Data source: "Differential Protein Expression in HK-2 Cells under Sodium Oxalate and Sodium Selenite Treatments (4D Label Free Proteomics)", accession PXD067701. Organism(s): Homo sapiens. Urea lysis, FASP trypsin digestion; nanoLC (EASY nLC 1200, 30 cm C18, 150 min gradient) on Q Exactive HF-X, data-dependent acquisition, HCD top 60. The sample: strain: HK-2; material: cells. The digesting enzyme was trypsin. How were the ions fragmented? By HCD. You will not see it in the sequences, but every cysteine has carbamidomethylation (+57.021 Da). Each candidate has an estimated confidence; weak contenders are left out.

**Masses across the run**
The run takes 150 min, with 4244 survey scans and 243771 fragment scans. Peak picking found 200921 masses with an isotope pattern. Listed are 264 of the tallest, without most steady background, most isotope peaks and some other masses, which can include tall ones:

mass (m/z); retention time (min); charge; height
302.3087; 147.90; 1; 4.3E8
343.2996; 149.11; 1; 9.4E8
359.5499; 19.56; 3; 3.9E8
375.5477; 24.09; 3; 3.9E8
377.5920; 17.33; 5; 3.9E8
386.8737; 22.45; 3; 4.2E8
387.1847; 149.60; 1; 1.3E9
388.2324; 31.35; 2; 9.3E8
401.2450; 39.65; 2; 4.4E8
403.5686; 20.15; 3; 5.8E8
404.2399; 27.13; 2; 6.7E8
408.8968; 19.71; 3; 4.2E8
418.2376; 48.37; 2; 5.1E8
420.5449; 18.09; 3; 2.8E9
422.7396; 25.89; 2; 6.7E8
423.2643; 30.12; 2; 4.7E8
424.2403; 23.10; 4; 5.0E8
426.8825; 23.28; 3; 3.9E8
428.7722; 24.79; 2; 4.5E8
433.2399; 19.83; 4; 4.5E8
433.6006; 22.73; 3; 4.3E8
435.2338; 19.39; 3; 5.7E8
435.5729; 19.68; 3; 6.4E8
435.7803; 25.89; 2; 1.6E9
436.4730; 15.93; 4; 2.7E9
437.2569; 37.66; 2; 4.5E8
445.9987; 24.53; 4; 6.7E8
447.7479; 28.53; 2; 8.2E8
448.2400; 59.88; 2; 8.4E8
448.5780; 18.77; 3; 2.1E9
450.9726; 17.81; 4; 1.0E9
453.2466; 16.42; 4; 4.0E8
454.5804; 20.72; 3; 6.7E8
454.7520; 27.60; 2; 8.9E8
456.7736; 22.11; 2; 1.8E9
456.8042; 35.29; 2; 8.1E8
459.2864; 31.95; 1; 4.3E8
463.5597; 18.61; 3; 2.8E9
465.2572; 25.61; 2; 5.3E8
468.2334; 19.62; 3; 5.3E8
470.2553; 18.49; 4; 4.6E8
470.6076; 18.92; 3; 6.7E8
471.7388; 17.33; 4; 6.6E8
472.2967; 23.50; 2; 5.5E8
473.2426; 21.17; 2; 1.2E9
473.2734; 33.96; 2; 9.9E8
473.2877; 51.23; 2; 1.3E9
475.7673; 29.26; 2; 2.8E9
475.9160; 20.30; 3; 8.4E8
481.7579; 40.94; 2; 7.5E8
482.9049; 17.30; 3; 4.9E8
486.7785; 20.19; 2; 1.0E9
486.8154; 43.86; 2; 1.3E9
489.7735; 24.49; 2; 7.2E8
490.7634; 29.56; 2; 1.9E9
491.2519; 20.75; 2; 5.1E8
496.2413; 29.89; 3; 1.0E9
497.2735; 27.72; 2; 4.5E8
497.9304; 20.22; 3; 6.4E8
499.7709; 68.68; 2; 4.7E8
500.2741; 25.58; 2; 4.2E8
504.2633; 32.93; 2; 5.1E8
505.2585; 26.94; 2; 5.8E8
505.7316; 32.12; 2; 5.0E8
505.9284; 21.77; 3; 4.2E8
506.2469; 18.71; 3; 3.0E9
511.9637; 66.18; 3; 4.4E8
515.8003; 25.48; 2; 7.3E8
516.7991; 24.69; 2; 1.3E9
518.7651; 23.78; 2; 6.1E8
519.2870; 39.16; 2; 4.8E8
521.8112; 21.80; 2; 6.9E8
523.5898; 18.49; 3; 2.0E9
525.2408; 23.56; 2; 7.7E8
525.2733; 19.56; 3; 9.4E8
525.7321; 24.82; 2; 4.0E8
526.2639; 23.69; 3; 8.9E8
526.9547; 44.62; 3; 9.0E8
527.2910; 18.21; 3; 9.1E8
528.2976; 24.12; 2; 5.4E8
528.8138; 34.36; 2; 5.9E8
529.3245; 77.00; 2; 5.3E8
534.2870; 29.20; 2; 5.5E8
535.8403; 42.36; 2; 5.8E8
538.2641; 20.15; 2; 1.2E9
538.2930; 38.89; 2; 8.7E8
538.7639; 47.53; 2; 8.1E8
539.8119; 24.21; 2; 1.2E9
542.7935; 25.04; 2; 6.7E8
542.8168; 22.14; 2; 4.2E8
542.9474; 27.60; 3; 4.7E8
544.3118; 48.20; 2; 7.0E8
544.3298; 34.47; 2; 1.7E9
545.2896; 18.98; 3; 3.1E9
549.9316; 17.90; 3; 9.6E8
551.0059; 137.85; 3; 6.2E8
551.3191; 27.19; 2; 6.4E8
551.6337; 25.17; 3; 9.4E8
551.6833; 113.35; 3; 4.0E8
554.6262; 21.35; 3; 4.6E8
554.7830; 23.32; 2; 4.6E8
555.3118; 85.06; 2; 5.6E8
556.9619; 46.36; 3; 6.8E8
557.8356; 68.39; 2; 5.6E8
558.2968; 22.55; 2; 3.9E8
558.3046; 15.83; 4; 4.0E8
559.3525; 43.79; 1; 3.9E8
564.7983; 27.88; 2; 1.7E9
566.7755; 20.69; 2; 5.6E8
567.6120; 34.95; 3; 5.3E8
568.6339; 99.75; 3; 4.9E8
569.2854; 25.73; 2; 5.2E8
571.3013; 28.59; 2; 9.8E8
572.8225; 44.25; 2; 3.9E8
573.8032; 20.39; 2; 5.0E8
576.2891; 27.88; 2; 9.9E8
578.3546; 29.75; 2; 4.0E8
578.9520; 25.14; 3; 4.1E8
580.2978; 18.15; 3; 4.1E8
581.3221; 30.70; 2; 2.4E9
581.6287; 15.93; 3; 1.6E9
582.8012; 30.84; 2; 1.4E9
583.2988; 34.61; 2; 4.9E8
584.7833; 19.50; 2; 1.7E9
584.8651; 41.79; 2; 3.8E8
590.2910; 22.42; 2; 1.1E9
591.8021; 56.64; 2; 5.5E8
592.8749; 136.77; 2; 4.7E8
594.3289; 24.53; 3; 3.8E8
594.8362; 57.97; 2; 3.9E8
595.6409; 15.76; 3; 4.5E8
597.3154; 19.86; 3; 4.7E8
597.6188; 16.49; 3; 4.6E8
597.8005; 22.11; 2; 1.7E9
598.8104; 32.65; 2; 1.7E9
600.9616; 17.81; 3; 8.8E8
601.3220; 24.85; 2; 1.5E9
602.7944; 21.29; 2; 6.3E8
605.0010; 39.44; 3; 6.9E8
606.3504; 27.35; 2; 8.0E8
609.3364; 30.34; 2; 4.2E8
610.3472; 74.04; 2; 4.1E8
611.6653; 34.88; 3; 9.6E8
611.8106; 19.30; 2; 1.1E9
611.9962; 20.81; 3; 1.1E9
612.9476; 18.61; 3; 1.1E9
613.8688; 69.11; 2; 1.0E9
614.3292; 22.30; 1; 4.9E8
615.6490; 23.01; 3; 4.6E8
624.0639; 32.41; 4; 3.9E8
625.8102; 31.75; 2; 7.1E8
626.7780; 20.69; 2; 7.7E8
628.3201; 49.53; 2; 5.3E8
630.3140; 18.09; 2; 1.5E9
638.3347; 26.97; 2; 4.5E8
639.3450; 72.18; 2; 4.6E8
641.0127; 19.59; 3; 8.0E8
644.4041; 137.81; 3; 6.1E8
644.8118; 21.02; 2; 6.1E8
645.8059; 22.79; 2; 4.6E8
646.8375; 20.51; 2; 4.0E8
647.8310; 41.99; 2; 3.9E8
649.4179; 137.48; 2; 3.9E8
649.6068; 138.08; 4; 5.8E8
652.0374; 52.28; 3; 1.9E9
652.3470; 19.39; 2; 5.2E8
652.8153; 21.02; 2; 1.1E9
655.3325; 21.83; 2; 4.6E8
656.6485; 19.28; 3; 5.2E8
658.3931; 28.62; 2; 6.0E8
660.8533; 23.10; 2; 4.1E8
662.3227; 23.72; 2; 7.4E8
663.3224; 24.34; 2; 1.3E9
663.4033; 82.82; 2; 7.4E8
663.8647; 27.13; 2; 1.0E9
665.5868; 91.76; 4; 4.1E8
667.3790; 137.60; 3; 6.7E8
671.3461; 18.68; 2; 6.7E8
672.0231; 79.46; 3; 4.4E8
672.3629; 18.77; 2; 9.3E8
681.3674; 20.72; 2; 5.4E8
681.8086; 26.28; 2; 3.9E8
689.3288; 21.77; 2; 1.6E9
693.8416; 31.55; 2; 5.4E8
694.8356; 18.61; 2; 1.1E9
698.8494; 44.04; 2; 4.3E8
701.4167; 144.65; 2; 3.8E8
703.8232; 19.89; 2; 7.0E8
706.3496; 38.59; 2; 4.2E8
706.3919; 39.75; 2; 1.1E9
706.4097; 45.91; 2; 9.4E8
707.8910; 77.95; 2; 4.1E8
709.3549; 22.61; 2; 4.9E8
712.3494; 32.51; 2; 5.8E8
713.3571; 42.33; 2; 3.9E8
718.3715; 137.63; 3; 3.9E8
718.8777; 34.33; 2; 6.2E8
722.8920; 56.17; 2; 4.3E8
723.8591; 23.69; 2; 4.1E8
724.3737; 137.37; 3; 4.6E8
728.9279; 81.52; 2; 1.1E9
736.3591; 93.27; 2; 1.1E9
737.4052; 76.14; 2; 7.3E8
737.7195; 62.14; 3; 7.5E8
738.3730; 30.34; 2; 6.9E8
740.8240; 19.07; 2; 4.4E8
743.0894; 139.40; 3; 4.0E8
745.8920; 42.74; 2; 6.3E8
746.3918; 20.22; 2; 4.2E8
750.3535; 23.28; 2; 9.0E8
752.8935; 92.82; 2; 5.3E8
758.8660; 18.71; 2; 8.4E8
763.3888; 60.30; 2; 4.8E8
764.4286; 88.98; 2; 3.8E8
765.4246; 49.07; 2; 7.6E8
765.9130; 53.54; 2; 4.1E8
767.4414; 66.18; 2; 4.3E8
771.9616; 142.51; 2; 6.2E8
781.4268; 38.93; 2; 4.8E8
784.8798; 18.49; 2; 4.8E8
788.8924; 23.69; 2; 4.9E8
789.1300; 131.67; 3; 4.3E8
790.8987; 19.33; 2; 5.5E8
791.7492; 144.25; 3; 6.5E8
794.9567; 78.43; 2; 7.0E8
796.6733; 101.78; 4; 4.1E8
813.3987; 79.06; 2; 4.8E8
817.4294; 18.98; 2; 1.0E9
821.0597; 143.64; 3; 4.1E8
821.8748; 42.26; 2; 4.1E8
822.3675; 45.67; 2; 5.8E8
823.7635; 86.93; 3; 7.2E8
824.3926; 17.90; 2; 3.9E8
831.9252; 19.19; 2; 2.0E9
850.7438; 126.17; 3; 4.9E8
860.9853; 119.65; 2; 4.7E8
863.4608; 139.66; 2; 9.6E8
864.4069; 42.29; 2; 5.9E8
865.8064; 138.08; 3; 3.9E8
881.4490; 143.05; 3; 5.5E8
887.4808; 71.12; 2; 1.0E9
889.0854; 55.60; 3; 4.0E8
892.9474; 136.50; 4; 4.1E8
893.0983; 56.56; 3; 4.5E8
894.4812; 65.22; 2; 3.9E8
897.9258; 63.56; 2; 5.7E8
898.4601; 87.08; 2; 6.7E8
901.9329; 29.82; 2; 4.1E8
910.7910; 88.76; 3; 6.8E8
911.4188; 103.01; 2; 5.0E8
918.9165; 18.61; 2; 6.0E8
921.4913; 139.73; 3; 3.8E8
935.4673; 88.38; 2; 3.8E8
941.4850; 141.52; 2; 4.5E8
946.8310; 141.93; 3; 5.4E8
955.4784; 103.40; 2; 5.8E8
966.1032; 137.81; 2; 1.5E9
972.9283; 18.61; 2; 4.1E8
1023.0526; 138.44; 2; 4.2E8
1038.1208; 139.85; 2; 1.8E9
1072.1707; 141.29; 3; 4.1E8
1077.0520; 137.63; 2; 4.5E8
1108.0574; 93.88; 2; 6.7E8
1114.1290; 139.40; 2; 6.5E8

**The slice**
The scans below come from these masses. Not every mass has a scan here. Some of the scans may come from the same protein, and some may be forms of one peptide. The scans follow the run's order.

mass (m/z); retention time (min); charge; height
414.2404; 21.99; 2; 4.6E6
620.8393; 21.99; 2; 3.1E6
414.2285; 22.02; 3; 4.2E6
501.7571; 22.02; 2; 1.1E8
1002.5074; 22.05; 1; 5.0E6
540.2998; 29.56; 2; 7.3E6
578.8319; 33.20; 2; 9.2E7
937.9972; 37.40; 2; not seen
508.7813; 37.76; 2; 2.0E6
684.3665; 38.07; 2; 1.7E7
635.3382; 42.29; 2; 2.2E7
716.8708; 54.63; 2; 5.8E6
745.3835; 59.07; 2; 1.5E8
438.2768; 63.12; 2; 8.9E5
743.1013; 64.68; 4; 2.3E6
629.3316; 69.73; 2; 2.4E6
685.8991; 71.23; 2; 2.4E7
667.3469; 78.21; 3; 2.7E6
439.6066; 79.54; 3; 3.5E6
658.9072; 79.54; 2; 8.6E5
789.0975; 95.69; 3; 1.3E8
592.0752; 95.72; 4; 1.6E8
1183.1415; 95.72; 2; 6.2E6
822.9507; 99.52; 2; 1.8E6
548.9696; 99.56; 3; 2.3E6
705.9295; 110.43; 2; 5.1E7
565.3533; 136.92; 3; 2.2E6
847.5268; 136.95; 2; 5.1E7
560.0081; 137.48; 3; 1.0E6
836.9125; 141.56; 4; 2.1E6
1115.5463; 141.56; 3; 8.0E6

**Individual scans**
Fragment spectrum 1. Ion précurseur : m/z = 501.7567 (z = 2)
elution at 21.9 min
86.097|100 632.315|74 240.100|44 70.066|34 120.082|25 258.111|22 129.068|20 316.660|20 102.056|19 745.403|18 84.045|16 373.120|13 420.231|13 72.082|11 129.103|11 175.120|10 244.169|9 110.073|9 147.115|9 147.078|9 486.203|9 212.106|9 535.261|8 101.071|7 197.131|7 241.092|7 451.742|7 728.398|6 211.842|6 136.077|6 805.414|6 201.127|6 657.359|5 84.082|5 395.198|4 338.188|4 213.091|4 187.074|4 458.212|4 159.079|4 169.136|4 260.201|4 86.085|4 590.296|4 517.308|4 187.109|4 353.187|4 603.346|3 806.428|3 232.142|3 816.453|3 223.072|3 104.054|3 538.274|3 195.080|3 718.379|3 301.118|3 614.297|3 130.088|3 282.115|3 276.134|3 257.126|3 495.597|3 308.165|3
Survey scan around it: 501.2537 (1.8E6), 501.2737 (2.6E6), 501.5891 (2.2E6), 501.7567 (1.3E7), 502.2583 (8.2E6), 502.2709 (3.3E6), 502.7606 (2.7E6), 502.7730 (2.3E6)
Peptide candidates: {"EQLPDCLK": "secure"}
Annotated peaks: 147.115: y1, 260.201: y2, 420.231: y3, 535.261: y4, 632.315: y5, 316.660: y5++, 745.403: y6, 258.111: b2, 129.103: y1-H2O, 130.088: y1-NH3, 614.297: y5-H2O, 240.100: b2-H2O, 353.187: b3-H2O, 102.056: a1, 213.091: int(PD), 373.120: int(PDC), 70.066: immonium P, 84.045: immonium E-H2O, 84.082: immonium K-NH3, 86.097: immonium L/I, 101.071: immonium Q

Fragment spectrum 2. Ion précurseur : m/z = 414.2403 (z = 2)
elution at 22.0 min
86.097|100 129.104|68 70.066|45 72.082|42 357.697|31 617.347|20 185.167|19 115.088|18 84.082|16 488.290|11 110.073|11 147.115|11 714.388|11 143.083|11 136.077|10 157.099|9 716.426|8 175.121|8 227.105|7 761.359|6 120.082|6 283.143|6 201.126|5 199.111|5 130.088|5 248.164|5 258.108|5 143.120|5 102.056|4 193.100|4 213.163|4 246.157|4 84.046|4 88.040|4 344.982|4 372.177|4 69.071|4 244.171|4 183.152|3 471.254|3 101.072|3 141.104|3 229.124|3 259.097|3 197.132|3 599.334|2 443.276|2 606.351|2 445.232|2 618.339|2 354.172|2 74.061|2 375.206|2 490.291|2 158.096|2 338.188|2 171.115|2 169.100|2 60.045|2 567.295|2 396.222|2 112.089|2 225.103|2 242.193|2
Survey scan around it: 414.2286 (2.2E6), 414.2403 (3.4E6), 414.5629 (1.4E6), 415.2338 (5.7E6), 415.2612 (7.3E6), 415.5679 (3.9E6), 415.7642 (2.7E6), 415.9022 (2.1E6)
Peptide candidates: {"LSHIETK": "uncertain"}
Annotated peaks: 147.115: y1, 248.164: y2, 490.291: y4, 714.388: y6, 357.697: y6++, 201.126: b2, 338.188: b3, 129.104: y1-H2O, 130.088: y1-NH3, 60.045: immonium S, 74.061: immonium T, 84.046: immonium E-H2O, 84.082: immonium K-NH3, 86.097: immonium L/I, 102.056: immonium E, 110.073: immonium H

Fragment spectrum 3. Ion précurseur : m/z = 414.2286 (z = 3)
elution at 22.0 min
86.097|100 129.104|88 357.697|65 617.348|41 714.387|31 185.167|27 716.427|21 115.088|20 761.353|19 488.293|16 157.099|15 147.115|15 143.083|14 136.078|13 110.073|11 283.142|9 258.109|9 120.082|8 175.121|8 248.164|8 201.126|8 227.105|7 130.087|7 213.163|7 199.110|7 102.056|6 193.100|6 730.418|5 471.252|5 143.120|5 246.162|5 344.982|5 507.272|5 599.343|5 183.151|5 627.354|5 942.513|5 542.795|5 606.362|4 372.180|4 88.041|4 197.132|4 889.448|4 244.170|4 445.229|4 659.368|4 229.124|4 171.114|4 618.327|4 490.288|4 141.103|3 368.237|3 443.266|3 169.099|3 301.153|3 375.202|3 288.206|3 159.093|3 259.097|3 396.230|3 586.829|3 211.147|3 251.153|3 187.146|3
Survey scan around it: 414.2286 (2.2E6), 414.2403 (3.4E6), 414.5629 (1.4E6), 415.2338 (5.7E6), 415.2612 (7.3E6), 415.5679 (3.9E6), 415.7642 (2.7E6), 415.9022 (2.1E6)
Peptide candidates: {"GVAADLSHIETK": "secure"}
Annotated peaks: 147.115: y1, 248.164: y2, 490.288: y4, 627.354: y5, 714.387: y6, 357.697: y6++, 507.272: y9++, 542.795: y10++, 157.099: b2, 130.087: y1-NH3, 129.104: a2, 115.088: int(AA-CO), 143.083: int(AA), 143.120: int(VA-CO), 171.114: int(VA), 201.126: int(LS), 251.153: int(HI), 86.097: immonium L/I, 88.041: immonium D, 102.056: immonium E, 110.073: immonium H

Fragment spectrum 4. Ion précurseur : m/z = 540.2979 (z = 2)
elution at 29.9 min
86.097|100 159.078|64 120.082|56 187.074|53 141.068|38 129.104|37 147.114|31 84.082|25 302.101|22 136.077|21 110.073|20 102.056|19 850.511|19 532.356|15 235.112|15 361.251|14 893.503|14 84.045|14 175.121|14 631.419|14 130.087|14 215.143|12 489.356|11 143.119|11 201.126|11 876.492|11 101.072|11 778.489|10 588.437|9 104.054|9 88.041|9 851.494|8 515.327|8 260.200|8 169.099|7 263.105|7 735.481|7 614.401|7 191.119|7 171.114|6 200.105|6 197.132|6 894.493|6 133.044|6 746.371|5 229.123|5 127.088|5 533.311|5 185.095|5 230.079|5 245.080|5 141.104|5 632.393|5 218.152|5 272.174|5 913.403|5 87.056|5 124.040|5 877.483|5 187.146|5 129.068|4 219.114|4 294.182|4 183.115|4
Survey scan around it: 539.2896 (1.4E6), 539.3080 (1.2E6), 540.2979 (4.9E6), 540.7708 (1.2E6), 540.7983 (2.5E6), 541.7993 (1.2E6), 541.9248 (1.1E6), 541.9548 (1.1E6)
Peptide candidates: {"GEDFVK[Carbamyl]TLK": "probable"}
Annotated peaks: 147.114: y1, 260.200: y2, 361.251: y3, 532.356: y4, 631.419: y5, 778.489: y6, 893.503: y7, 187.074: b2, 302.101: b3, 129.104: y1-H2O, 130.087: y1-NH3, 515.327: y4-NH3, 614.401: y5-NH3, 876.492: y7-NH3, 159.078: a2, 187.146: int(TL-CO), 197.132: int(TL-H2O), 215.143: int(TL), 235.112: int(DF-CO), 245.080: int(ED), 263.105: int(DF), 84.045: immonium E-H2O, 84.082: immonium K-NH3, 86.097: immonium L/I, 88.041: immonium D, 102.056: immonium E, 120.082: immonium F

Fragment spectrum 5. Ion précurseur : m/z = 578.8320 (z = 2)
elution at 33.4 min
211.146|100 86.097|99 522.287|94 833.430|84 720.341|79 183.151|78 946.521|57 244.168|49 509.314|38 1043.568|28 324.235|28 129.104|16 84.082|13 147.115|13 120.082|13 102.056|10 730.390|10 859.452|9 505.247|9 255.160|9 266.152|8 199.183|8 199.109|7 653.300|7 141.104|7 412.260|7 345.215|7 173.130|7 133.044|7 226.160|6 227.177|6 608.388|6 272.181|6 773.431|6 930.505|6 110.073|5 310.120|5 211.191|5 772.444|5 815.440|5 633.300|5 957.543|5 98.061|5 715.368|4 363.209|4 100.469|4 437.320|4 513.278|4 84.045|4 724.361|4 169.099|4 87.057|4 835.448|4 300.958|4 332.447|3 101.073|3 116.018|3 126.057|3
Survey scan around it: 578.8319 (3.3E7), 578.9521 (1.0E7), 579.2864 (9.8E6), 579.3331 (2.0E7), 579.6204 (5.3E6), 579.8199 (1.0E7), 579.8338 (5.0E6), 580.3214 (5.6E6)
Peptide candidates: {"IPLISQCTPK": "secure"}
Annotated peaks: 147.115: y1, 244.168: y2, 345.215: y3, 505.247: y4, 633.300: y5, 720.341: y6, 833.430: y7, 946.521: y8, 1043.568: y9, 522.287: y9++, 211.146: b2, 324.235: b3, 437.320: b4, 129.104: y1-H2O, 513.278: y9-H2O++, 183.151: a2, 199.109: int(TP), 199.183: int(LI-CO), 227.177: int(LI), 84.045: immonium Q-NH3, 84.082: immonium K-NH3, 86.097: immonium L/I, 101.073: immonium Q, 133.044: immonium C(cam)

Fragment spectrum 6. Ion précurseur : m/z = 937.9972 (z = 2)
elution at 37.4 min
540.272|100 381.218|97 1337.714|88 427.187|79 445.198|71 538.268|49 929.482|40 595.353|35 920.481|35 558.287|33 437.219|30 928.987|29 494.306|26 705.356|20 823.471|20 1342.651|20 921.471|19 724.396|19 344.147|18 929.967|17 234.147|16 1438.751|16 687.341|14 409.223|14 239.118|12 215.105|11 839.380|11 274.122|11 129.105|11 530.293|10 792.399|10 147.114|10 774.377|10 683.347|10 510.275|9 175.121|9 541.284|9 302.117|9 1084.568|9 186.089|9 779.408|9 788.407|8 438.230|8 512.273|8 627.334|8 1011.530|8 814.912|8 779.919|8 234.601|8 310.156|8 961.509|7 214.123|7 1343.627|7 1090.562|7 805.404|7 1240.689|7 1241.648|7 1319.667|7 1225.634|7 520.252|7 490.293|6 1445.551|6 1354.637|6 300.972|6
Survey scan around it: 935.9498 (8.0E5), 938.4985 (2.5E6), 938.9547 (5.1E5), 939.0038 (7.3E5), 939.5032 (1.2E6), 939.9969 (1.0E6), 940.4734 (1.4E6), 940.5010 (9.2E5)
Peptide candidates: {"DIAHTPGVAADLSHIETK": "favoured"}
Annotated peaks: 147.114: y1, 490.293: y4, 627.334: y5, 1084.568: y10, 1337.714: y13, 1438.751: y14, 788.407: y15++, 437.219: b4, 538.268: b5, 779.408: y15-H2O++, 814.912: y16-H2O++, 520.252: b5-H2O, 805.404: b16-H2O++, 409.223: a4, 928.987: prec-H2O++, 929.482: prec-NH3++, 310.156: int(AHT)

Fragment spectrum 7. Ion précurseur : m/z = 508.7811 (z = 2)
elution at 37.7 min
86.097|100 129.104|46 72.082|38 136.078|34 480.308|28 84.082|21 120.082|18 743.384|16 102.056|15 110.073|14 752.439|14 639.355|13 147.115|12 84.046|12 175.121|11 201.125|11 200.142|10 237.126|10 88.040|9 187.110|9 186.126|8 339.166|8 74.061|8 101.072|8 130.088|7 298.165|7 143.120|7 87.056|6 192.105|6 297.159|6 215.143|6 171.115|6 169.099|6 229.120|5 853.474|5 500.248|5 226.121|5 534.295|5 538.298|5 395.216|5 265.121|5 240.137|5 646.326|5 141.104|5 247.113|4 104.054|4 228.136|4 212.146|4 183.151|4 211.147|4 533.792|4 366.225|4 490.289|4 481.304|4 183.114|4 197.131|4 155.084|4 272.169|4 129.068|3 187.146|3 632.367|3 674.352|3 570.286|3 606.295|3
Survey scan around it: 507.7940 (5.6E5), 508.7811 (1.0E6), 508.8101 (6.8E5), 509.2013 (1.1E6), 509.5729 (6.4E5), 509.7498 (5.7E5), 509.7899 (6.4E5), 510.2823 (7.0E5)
Peptide candidates: {"YTLTSLYR": "favoured"}
Annotated peaks: 175.121: y1, 538.298: y4, 639.355: y5, 752.439: y6, 853.474: y7, 265.121: b2, 247.113: b2-H2O, 237.126: a2, 74.061: immonium T, 86.097: immonium L/I, 136.078: immonium Y

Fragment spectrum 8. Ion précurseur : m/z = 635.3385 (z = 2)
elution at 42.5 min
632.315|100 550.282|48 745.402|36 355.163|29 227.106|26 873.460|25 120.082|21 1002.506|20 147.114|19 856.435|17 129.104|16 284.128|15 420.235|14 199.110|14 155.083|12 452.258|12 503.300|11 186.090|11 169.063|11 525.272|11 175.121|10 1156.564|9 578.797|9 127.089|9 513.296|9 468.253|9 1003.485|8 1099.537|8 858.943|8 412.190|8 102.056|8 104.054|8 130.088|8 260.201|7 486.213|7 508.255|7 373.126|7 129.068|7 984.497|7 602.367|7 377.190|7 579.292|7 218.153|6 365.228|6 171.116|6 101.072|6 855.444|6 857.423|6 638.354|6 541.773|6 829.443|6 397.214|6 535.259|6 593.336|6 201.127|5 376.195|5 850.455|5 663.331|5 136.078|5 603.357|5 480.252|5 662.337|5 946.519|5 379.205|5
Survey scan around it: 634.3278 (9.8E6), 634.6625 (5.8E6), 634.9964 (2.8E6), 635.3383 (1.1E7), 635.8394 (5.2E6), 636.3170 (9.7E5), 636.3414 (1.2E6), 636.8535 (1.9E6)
Relative to scan 1, the neutral mass is about 267.16 Da heavier. Shared peaks include scan 1's y1, y2, y3, y4, y5 and y6. Moved by the same mass: that scan's b2 to 525.272 (b5 here).
Peptide candidates: {"LGPEQLPDCLK": "secure"}
Annotated peaks: 147.114: y1, 260.201: y2, 420.235: y3, 535.259: y4, 632.315: y5, 745.402: y6, 873.460: y7, 1002.506: y8, 1099.537: y9, 550.282: y9++, 1156.564: y10, 578.797: y10++, 171.116: b2, 397.214: b4, 525.272: b5, 638.354: b6, 850.455: b8, 129.104: y1-H2O, 130.088: y1-NH3, 855.444: y7-H2O, 856.435: y7-NH3, 984.497: y8-H2O, 541.773: y9-NH3++, 379.205: b4-H2O, 508.255: b5-NH3, 127.089: int(GP-CO), 155.083: int(GP), 199.110: int(PE-CO), 227.106: int(PE), 284.128: int(GPE), 355.163: int(PEQ), 412.190: int(GPEQ), 468.253: int(PEQL), 101.072: immonium Q, 102.056: immonium E

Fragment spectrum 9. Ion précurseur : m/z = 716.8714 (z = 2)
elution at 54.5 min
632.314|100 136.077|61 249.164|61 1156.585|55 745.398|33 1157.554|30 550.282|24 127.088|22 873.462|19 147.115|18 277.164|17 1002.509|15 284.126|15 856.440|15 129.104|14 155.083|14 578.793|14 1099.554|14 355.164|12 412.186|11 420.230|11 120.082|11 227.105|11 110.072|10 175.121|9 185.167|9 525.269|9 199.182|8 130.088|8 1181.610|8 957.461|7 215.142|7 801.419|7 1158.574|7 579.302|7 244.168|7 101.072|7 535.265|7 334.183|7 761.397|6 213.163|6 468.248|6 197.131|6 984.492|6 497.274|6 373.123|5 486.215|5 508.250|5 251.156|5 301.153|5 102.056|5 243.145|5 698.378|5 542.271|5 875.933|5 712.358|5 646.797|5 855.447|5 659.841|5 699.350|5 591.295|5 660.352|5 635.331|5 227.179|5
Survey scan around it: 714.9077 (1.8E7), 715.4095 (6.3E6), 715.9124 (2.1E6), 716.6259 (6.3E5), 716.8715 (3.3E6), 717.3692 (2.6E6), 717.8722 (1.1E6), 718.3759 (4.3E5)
Relative to scan 8, this peptide measures about 163.07 Da heavier. The peaks in common include that scan's y5, y6, y7, y8, y9, y9++, y10 and y10++. Shifted by that mass: scan 8's b2 to 334.183 (b3 here), b6 to 801.419 (b7 here).
Peptide candidates: {"YLGPEQLPDCLK": "secure"}
Annotated peaks: 147.115: y1, 420.230: y3, 535.265: y4, 632.314: y5, 745.398: y6, 873.462: y7, 1002.509: y8, 1099.554: y9, 550.282: y9++, 1156.585: y10, 578.793: y10++, 635.331: y11++, 334.183: b3, 801.419: b7, 129.104: y1-H2O, 130.088: y1-NH3, 855.447: y7-H2O, 856.440: y7-NH3, 984.492: y8-H2O, 542.271: b5-H2O, 249.164: a2, 127.088: int(GP-CO), 155.083: int(GP), 227.105: int(PE), 284.126: int(GPE), 355.164: int(PEQ), 373.123: int(PDC), 412.186: int(GPEQ), 468.248: int(PEQL), 101.072: immonium Q, 102.056: immonium E, 136.077: immonium Y

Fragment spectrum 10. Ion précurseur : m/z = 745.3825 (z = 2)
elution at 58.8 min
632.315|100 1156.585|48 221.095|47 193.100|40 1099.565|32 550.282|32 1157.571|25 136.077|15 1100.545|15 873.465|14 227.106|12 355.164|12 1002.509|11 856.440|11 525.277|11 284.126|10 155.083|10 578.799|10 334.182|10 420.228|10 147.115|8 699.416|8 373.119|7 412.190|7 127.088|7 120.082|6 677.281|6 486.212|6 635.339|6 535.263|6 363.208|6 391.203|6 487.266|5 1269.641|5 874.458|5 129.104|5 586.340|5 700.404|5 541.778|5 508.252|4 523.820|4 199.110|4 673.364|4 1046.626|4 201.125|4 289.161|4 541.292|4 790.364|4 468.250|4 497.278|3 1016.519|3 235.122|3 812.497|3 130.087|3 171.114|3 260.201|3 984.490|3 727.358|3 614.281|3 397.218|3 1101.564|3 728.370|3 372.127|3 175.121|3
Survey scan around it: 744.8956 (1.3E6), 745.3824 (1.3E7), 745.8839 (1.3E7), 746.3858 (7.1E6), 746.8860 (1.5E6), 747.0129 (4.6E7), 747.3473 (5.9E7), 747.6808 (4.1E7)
Relative to scan 9, this peptide measures about 57.02 Da heavier. The peaks in common include scan 9's y5, y7, y8, y9, y9++, y10, y10++ and y11++. Shifted by that mass: that scan's b3 to 391.203 (b4 here).
Peptide candidates: {"GYLGPEQLPDCLK": "secure"}
Annotated peaks: 147.115: y1, 260.201: y2, 420.228: y3, 535.263: y4, 632.315: y5, 873.465: y7, 1002.509: y8, 1099.565: y9, 550.282: y9++, 1156.585: y10, 578.799: y10++, 635.339: y11++, 221.095: b2, 334.182: b3, 391.203: b4, 129.104: y1-H2O, 130.087: y1-NH3, 728.370: y6-NH3, 856.440: y7-NH3, 984.490: y8-H2O, 541.778: y9-NH3++, 727.358: b7-H2O, 193.100: a2, 363.208: a4, 127.088: int(GP-CO), 155.083: int(GP), 171.114: int(LG), 199.110: int(PE-CO), 227.106: int(PE), 355.164: int(PEQ), 397.218: int(LGPE), 412.190: int(GPEQ), 468.250: int(PEQL), 486.212: int(LPDC), 136.077: immonium Y

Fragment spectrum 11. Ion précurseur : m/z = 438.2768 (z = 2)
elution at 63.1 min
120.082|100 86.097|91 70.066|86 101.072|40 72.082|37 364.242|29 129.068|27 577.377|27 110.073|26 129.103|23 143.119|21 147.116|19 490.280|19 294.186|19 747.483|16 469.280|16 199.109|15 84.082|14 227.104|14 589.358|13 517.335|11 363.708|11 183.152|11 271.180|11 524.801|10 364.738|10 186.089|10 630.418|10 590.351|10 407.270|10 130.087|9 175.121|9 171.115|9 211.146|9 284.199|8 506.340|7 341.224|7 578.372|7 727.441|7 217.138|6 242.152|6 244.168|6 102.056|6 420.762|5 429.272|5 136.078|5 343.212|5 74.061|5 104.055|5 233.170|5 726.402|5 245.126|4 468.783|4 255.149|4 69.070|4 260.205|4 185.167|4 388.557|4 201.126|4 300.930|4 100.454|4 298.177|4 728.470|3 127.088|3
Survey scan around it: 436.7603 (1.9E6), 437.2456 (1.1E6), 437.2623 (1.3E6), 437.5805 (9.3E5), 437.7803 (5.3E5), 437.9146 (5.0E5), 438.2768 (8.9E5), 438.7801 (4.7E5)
Peptide candidates: {"GAGIAVLFK": "secure"}
Annotated peaks: 147.116: y1, 294.186: y2, 407.270: y3, 506.340: y4, 577.377: y5, 747.483: y7, 129.068: b2, 186.089: b3, 469.280: b6, 129.103: y1-H2O, 130.087: y1-NH3, 101.072: a2, 429.272: prec-H2O++, 143.119: int(GI-CO), 171.115: int(GI), 242.152: int(AGI), 284.199: int(IAV), 341.224: int(GIAV), 72.082: immonium V, 84.082: immonium K-NH3, 86.097: immonium L/I, 120.082: immonium F

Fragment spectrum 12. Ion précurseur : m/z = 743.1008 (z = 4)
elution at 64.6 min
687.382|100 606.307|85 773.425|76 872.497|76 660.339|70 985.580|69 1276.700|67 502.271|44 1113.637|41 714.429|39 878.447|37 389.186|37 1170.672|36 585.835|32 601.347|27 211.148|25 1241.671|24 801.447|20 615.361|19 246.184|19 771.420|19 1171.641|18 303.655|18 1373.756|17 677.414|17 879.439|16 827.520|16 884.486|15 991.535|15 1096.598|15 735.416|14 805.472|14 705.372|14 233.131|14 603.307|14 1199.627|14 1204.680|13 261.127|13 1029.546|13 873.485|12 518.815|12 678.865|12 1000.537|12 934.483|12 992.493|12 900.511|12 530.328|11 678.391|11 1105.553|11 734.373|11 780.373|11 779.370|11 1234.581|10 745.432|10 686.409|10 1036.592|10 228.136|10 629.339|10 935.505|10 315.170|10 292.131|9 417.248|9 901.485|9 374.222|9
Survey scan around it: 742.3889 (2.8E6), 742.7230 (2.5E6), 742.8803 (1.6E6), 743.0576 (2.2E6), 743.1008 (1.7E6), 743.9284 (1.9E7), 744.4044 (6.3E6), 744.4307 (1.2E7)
Peptide candidates: {"MKPTHTMVNCWFCNQDTLVPYGNR": "uncertain"}
Annotated peaks: 606.307: y5, 303.655: y5++, 705.372: y6, 901.485: y8-H2O

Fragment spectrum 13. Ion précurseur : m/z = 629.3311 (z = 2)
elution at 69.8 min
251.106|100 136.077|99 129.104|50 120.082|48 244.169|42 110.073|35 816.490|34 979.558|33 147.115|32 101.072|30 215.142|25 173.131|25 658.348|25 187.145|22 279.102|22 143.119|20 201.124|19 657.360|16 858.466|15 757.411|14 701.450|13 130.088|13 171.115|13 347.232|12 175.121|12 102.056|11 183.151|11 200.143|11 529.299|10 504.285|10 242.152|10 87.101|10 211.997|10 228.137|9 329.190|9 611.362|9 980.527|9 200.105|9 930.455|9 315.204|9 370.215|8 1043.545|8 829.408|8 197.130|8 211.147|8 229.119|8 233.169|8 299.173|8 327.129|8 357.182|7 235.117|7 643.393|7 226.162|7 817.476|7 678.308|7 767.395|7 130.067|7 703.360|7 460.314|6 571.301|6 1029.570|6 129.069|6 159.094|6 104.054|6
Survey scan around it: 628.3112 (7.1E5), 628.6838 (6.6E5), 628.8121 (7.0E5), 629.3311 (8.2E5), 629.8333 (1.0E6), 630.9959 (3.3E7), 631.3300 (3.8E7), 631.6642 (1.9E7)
Peptide candidates: {"DYYDIQLSIK": "secure"}
Annotated peaks: 147.115: y1, 347.232: y3, 460.314: y4, 701.450: y6, 816.490: y7, 979.558: y8, 279.102: b2, 129.104: y1-H2O, 130.088: y1-NH3, 251.106: a2, 357.182: int(DIQ), 101.072: immonium Q, 136.077: immonium Y

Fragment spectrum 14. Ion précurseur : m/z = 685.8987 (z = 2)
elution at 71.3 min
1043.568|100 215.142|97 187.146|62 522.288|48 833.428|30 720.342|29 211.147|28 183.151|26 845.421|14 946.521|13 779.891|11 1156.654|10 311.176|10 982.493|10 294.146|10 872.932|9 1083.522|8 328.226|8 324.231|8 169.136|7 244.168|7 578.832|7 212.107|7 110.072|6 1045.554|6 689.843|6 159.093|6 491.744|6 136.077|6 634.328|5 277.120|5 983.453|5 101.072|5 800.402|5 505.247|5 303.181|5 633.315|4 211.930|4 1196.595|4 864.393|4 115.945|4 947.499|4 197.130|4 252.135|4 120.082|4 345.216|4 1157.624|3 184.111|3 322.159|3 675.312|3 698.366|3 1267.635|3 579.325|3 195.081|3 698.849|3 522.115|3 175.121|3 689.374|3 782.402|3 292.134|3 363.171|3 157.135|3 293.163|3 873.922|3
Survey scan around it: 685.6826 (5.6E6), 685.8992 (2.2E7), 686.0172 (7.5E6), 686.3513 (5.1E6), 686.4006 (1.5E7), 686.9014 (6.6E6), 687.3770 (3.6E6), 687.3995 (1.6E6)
Against scan 5, this peptide measures about 214.13 Da heavier. The peaks in common include scan 5's y3, y4, y5, y6, y7, y8, y9 and y9++.
Peptide candidates: {"TIIPLISQCTPK": "secure"}
Annotated peaks: 244.168: y2, 345.216: y3, 505.247: y4, 633.315: y5, 720.342: y6, 833.428: y7, 946.521: y8, 1043.568: y9, 522.288: y9++, 1156.654: y10, 578.832: y10++, 215.142: b2, 328.226: b3, 197.130: b2-H2O, 187.146: a2, 183.151: int(IP-CO), 211.147: int(IP), 324.231: int(IIP), 101.072: immonium Q
Probably mixed in: NPVWYQALTHGLNEEQR, charge 3, m/z 685.68; its peaks: 175.121: y1, 212.107: b2, 303.181: y2, 311.176: b3, 675.312: y5, 845.421: y7, 1267.635: b11

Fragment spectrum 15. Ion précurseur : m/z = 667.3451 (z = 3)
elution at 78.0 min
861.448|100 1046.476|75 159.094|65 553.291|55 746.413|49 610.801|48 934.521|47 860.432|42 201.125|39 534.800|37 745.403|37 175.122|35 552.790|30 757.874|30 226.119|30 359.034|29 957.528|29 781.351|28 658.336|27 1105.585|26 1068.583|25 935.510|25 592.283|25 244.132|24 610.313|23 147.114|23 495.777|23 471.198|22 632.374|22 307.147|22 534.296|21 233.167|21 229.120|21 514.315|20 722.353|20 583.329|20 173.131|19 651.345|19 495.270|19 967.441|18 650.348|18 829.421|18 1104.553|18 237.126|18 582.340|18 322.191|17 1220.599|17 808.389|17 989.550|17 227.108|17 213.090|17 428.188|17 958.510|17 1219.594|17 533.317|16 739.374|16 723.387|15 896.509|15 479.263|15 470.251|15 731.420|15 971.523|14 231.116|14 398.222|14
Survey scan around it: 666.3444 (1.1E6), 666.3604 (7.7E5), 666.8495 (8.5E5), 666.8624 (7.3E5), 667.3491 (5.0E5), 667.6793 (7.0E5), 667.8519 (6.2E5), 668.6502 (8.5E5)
Peptide candidates: {"DPSQPQQWVSSQVLLCK": "secure"}
Annotated peaks: 147.114: y1, 307.147: y2, 533.317: y4, 632.374: y5, 934.521: y8, 213.090: b2, 428.188: b4, 781.351: b7, 967.441: b8, 159.094: immonium W

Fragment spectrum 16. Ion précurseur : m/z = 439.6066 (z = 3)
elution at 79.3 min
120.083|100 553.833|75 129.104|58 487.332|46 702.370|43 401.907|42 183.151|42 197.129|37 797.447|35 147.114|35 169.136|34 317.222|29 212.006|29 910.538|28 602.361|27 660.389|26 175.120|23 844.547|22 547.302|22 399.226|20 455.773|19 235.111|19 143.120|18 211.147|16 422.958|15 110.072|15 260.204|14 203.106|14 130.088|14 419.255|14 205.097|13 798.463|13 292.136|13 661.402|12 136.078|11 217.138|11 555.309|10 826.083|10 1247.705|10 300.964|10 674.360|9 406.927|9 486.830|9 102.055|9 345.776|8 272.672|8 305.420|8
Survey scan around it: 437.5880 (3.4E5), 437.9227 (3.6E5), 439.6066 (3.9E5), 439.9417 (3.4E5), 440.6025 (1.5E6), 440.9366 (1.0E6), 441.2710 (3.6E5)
Peptide candidates: {"LPPVLHLQLMR": "secure"}
Annotated peaks: 175.120: y1, 419.255: y3, 547.302: y4, 660.389: y5, 797.447: y6, 399.226: y6++, 910.538: y7, 455.773: y7++, 553.833: y9++, 602.361: y10++, 401.907: y10+++, 211.147: b2, 183.151: a2, 110.072: immonium H

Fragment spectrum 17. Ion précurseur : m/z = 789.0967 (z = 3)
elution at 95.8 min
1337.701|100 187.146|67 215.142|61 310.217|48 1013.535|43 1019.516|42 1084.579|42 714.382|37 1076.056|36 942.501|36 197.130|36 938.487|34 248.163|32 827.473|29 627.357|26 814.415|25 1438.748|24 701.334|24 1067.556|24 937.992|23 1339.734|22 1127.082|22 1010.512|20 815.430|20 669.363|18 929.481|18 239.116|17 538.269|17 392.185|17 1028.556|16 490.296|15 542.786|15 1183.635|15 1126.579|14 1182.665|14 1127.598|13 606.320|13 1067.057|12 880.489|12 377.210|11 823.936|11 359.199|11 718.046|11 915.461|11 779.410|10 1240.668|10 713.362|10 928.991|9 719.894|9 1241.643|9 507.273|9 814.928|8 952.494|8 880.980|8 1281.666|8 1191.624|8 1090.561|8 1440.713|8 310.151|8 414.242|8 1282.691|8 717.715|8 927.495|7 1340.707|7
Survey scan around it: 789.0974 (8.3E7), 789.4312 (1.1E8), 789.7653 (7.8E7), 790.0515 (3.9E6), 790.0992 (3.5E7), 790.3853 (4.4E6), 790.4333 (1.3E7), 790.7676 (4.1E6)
Against scan 3, the neutral mass is about 1124.60 Da heavier. Shared peaks include that scan's y2, y4, y5, y6, y9++ and y10++.
Peptide candidates: {"LTLYDIAHTPGVAADLSHIETK": "secure"}
Annotated peaks: 248.163: y2, 377.210: y3, 490.296: y4, 627.357: y5, 714.382: y6, 827.473: y7, 414.242: y7++, 942.501: y8, 1013.535: y9, 507.273: y9++, 1084.579: y10, 542.786: y10++, 1183.635: y11, 1240.668: y12, 1337.701: y13, 669.363: y13++, 1438.748: y14, 719.894: y14++, 823.936: y16++, 880.489: y17++, 937.992: y18++, 1019.516: y19++, 1076.056: y20++, 717.715: y20+++, 1126.579: y21++, 215.142: b2, 606.320: b5, 927.495: b8, 1028.556: b9, 1281.666: b12, 938.487: b18++, 359.199: y3-H2O, 1067.556: y10-NH3, 779.410: y15-H2O++, 814.928: y16-H2O++, 815.430: y16-NH3++, 928.991: y18-H2O++, 1067.057: y20-H2O++, 197.130: b2-H2O, 310.217: b3-H2O, 1010.512: b9-H2O, 929.481: b18-H2O++, 187.146: a2, 239.116: int(HT), 392.185: int(LYD), 718.046: y20+++ 13C, 1127.082: y21++ 13C

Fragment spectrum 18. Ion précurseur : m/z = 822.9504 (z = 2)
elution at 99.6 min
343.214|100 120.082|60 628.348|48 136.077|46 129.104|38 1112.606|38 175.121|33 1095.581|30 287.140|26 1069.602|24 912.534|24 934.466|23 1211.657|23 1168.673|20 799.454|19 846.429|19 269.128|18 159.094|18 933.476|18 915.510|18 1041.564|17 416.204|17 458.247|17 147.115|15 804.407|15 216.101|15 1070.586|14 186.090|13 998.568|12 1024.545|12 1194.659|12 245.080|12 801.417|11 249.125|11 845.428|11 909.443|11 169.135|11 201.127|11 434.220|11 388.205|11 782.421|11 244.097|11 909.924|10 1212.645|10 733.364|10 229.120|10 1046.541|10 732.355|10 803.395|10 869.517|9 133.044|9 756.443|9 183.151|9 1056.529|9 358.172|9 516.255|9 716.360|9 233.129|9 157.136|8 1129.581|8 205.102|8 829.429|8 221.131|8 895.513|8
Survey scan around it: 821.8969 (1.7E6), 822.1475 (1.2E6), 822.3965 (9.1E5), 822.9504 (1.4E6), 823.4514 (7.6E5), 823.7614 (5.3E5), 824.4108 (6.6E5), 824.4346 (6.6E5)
Peptide candidates: {"ANTFVAELK[Carbamyl]GLDPAR": "probable"}
Annotated peaks: 175.121: y1, 343.214: y3, 458.247: y4, 628.348: y6, 799.454: y7, 912.534: y8, 1041.564: y9, 1112.606: y10, 1211.657: y11, 186.090: b2, 287.140: b3, 733.364: b7, 846.429: b8, 782.421: y7-NH3, 895.513: y8-NH3, 1024.545: y9-NH3, 1095.581: y10-NH3, 1194.659: y11-NH3, 269.128: b3-H2O, 416.204: b4-H2O, 516.255: b5-NH3, 829.429: b8-NH3, 201.127: int(LD-CO), 216.101: int(NT), 221.131: int(TF-CO), 229.120: int(LD), 249.125: int(TF), 120.082: immonium F

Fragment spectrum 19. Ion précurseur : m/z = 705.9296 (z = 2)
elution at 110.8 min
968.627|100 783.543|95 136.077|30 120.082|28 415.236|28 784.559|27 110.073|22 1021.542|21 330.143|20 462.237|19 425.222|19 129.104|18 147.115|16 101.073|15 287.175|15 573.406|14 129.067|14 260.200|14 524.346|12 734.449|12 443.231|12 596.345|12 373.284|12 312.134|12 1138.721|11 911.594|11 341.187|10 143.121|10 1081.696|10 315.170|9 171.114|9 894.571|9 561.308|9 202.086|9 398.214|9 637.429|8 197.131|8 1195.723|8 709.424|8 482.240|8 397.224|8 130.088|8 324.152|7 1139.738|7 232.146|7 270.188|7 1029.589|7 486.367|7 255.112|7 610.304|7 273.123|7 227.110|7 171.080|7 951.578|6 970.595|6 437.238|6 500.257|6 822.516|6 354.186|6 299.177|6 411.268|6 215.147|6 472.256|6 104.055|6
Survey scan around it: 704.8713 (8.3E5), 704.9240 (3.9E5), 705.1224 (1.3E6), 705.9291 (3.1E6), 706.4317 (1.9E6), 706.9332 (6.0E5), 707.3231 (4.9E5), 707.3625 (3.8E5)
Peptide candidates: {"GASGGIGQPLSLLLK": "secure"}
Annotated peaks: 147.115: y1, 260.200: y2, 373.284: y3, 486.367: y4, 573.406: y5, 783.543: y7, 911.594: y8, 968.627: y9, 1081.696: y10, 1138.721: y11, 129.067: b2, 273.123: b4, 330.143: b5, 443.231: b6, 500.257: b7, 129.104: y1-H2O, 130.088: y1-NH3, 894.571: y8-NH3, 951.578: y9-NH3, 255.112: b4-H2O, 312.134: b5-H2O, 425.222: b6-H2O, 482.240: b7-H2O, 610.304: b8-H2O, 1021.542: b12-NH3, 101.073: a2, 415.236: a6, 472.256: a7, 143.121: int(GI-CO), 171.114: int(GI), 202.086: int(SGG), 299.177: int(IGQ), 315.170: int(SGGI), 411.268: int(PLSL)

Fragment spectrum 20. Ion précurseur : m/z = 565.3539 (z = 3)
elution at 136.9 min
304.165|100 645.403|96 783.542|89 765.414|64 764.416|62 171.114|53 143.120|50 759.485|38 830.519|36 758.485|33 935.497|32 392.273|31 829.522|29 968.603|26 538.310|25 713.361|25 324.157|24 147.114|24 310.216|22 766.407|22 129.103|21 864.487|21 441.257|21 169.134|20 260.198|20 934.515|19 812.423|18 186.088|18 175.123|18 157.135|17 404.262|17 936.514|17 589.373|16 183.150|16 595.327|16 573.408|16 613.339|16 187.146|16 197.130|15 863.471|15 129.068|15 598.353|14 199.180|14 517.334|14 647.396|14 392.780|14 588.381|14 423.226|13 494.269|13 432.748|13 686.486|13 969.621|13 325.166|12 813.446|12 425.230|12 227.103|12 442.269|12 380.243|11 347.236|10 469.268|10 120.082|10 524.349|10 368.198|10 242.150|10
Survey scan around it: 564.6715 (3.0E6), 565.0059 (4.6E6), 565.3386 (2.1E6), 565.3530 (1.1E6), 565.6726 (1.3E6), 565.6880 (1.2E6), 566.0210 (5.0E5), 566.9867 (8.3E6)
Against scan 19, the neutral mass is about 283.20 Da heavier. Recurring here: that scan's y1, y2, y5 and y7. Shifted by that mass: scan 19's b5 to 613.339 (b8 here).
Peptide candidates: {"AVLGASGGIGQPLSLLLK": "secure"}
Annotated peaks: 147.114: y1, 260.198: y2, 187.146: y3++, 573.408: y5, 686.486: y6, 783.542: y7, 392.273: y7++, 968.603: y9, 171.114: b2, 613.339: b8, 129.103: y1-H2O, 589.373: y12-H2O++, 538.310: b7-H2O, 595.327: b8-H2O, 765.414: b10-H2O, 143.120: a2, 242.150: int(LGA), 524.349: int(PLSLL)

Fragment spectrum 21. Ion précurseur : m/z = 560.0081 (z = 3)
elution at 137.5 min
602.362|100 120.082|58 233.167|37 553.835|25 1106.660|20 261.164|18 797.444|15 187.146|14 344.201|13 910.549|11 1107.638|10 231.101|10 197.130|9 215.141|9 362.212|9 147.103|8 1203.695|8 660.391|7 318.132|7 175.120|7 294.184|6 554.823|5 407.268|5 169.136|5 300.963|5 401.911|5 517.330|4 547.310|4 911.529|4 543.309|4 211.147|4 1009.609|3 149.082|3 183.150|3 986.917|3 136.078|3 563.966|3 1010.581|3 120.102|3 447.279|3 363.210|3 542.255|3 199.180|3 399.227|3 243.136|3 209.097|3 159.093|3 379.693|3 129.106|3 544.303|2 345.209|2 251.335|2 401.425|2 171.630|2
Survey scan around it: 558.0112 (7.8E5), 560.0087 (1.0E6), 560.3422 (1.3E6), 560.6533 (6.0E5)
Relative to scan 16, the neutral mass is about 361.20 Da heavier. Recurring here: scan 16's y1, y4, y5, y6, y6++, y7, y9++ and y10++.
Peptide candidates: {"FLTLPPVLHLQLMR": "secure"}
Annotated peaks: 175.120: y1, 547.310: y4, 660.391: y5, 797.444: y6, 399.227: y6++, 910.549: y7, 1009.609: y8, 1106.660: y9, 553.835: y9++, 602.362: y10++, 261.164: b2, 362.212: b3, 344.201: b3-H2O, 233.167: a2, 169.136: int(PV-CO), 183.150: int(LP-CO), 187.146: int(LT-CO), 197.130: int(PV), 211.147: int(LP), 215.141: int(LT), 294.184: int(PPV), 407.268: int(LPPV), 447.279: int(PVLH), 120.082: immonium F

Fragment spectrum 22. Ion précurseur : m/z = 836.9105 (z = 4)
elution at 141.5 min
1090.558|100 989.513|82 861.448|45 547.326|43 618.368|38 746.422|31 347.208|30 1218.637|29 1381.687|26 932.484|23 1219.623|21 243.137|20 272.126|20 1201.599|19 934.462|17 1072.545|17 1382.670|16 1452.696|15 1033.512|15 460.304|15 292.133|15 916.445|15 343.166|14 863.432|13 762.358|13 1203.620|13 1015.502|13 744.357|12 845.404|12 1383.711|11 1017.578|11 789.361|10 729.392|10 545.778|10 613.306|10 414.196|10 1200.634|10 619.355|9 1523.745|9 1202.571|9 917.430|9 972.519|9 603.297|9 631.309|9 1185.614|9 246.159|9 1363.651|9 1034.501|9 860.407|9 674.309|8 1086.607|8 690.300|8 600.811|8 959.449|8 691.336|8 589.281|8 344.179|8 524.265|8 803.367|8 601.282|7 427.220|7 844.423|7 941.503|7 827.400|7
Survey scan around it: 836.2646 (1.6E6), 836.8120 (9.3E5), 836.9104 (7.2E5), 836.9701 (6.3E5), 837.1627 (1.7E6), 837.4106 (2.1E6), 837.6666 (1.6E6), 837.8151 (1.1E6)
Peptide candidates: {"LETTWMTAVGLSEMAAEAAYQTGADQASITAR": "secure"}
Annotated peaks: 246.159: y2, 347.208: y3, 547.326: y5, 618.368: y6, 746.422: y7, 861.448: y8, 932.484: y9, 989.513: y10, 1090.558: y11, 545.778: y11++, 1218.637: y12, 1381.687: y13, 691.336: y13++, 1452.696: y14, 1523.745: y15, 243.137: b2, 344.179: b3, 631.309: b5, 762.358: b6, 1033.512: b9, 1203.620: b11, 729.392: y7-NH3, 844.423: y8-NH3, 1072.545: y11-H2O, 1201.599: y12-NH3, 600.811: y12-H2O++, 1363.651: y13-H2O, 427.220: b4-H2O, 613.306: b5-H2O, 744.357: b6-H2O, 845.404: b7-H2O, 916.445: b8-H2O, 1015.502: b9-H2O, 1185.614: b11-H2O, 272.126: int(AAE), 292.133: int(YQ), 343.166: int(AAEA)

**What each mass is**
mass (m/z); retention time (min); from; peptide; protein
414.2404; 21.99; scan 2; LSHIETK (only a guess); MDH2, if the peptide is right
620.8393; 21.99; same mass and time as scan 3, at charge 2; GVAADLSHIETK; MDH2
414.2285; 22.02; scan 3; GVAADLSHIETK; MDH2
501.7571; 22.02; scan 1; EQLPDCLK; MDH2
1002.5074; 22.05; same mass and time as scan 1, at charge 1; EQLPDCLK; MDH2
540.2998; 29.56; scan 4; GEDFVK[Carbamyl]TLK; MDH2
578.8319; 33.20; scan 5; IPLISQCTPK; MDH2
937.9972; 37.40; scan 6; DIAHTPGVAADLSHIETK (uncertain); MDH2, if the peptide is right
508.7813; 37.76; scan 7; YTLTSLYR (uncertain); DIABLO, if the peptide is right
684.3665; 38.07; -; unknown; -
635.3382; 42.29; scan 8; LGPEQLPDCLK; MDH2
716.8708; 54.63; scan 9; YLGPEQLPDCLK; MDH2
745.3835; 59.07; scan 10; GYLGPEQLPDCLK; MDH2
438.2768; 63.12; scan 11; GAGIAVLFK; OARD1
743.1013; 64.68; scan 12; MKPTHTMVNCWFCNQDTLVPYGNR (uncertain); TMEM201, if the peptide is right
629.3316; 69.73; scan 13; DYYDIQLSIK; USP7
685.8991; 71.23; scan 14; TIIPLISQCTPK; MDH2
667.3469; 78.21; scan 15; DPSQPQQWVSSQVLLCK; TMEM201
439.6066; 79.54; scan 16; LPPVLHLQLMR; USP7
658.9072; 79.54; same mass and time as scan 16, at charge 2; LPPVLHLQLMR; USP7
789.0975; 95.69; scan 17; LTLYDIAHTPGVAADLSHIETK; MDH2
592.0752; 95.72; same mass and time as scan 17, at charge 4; LTLYDIAHTPGVAADLSHIETK; MDH2
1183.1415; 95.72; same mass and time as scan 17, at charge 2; LTLYDIAHTPGVAADLSHIETK; MDH2
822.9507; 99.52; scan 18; ANTFVAELK[Carbamyl]GLDPAR; MDH2
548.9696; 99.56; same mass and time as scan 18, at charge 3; ANTFVAELK[Carbamyl]GLDPAR; MDH2
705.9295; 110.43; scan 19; GASGGIGQPLSLLLK; MDH2
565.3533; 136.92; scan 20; AVLGASGGIGQPLSLLLK; MDH2
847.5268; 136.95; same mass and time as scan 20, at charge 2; AVLGASGGIGQPLSLLLK; MDH2
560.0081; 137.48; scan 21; FLTLPPVLHLQLMR; USP7
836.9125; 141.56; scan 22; LETTWMTAVGLSEMAAEAAYQTGADQASITAR; DIABLO
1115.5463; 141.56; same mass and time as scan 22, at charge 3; LETTWMTAVGLSEMAAEAAYQTGADQASITAR; DIABLO

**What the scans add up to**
- Scans 1, 3, 4, 5, 8, 9, 10, 14, 17, 18, 19 and 20: 12 peptides of Malate dehydrogenase, mitochondrial (MDH2, P40926). These scans cover residues 28-45, 53-74, 79-91, 177-191, 204-215 and 330-338 of its 338 residues. Scans 2 and 6 may belong here too.
- Scans 13, 16 and 21: 3 peptides of Ubiquitin carboxyl-terminal hydrolase 7 (USP7, Q93009). These scans cover residues 346-355 and 395-408 of its 1102 residues.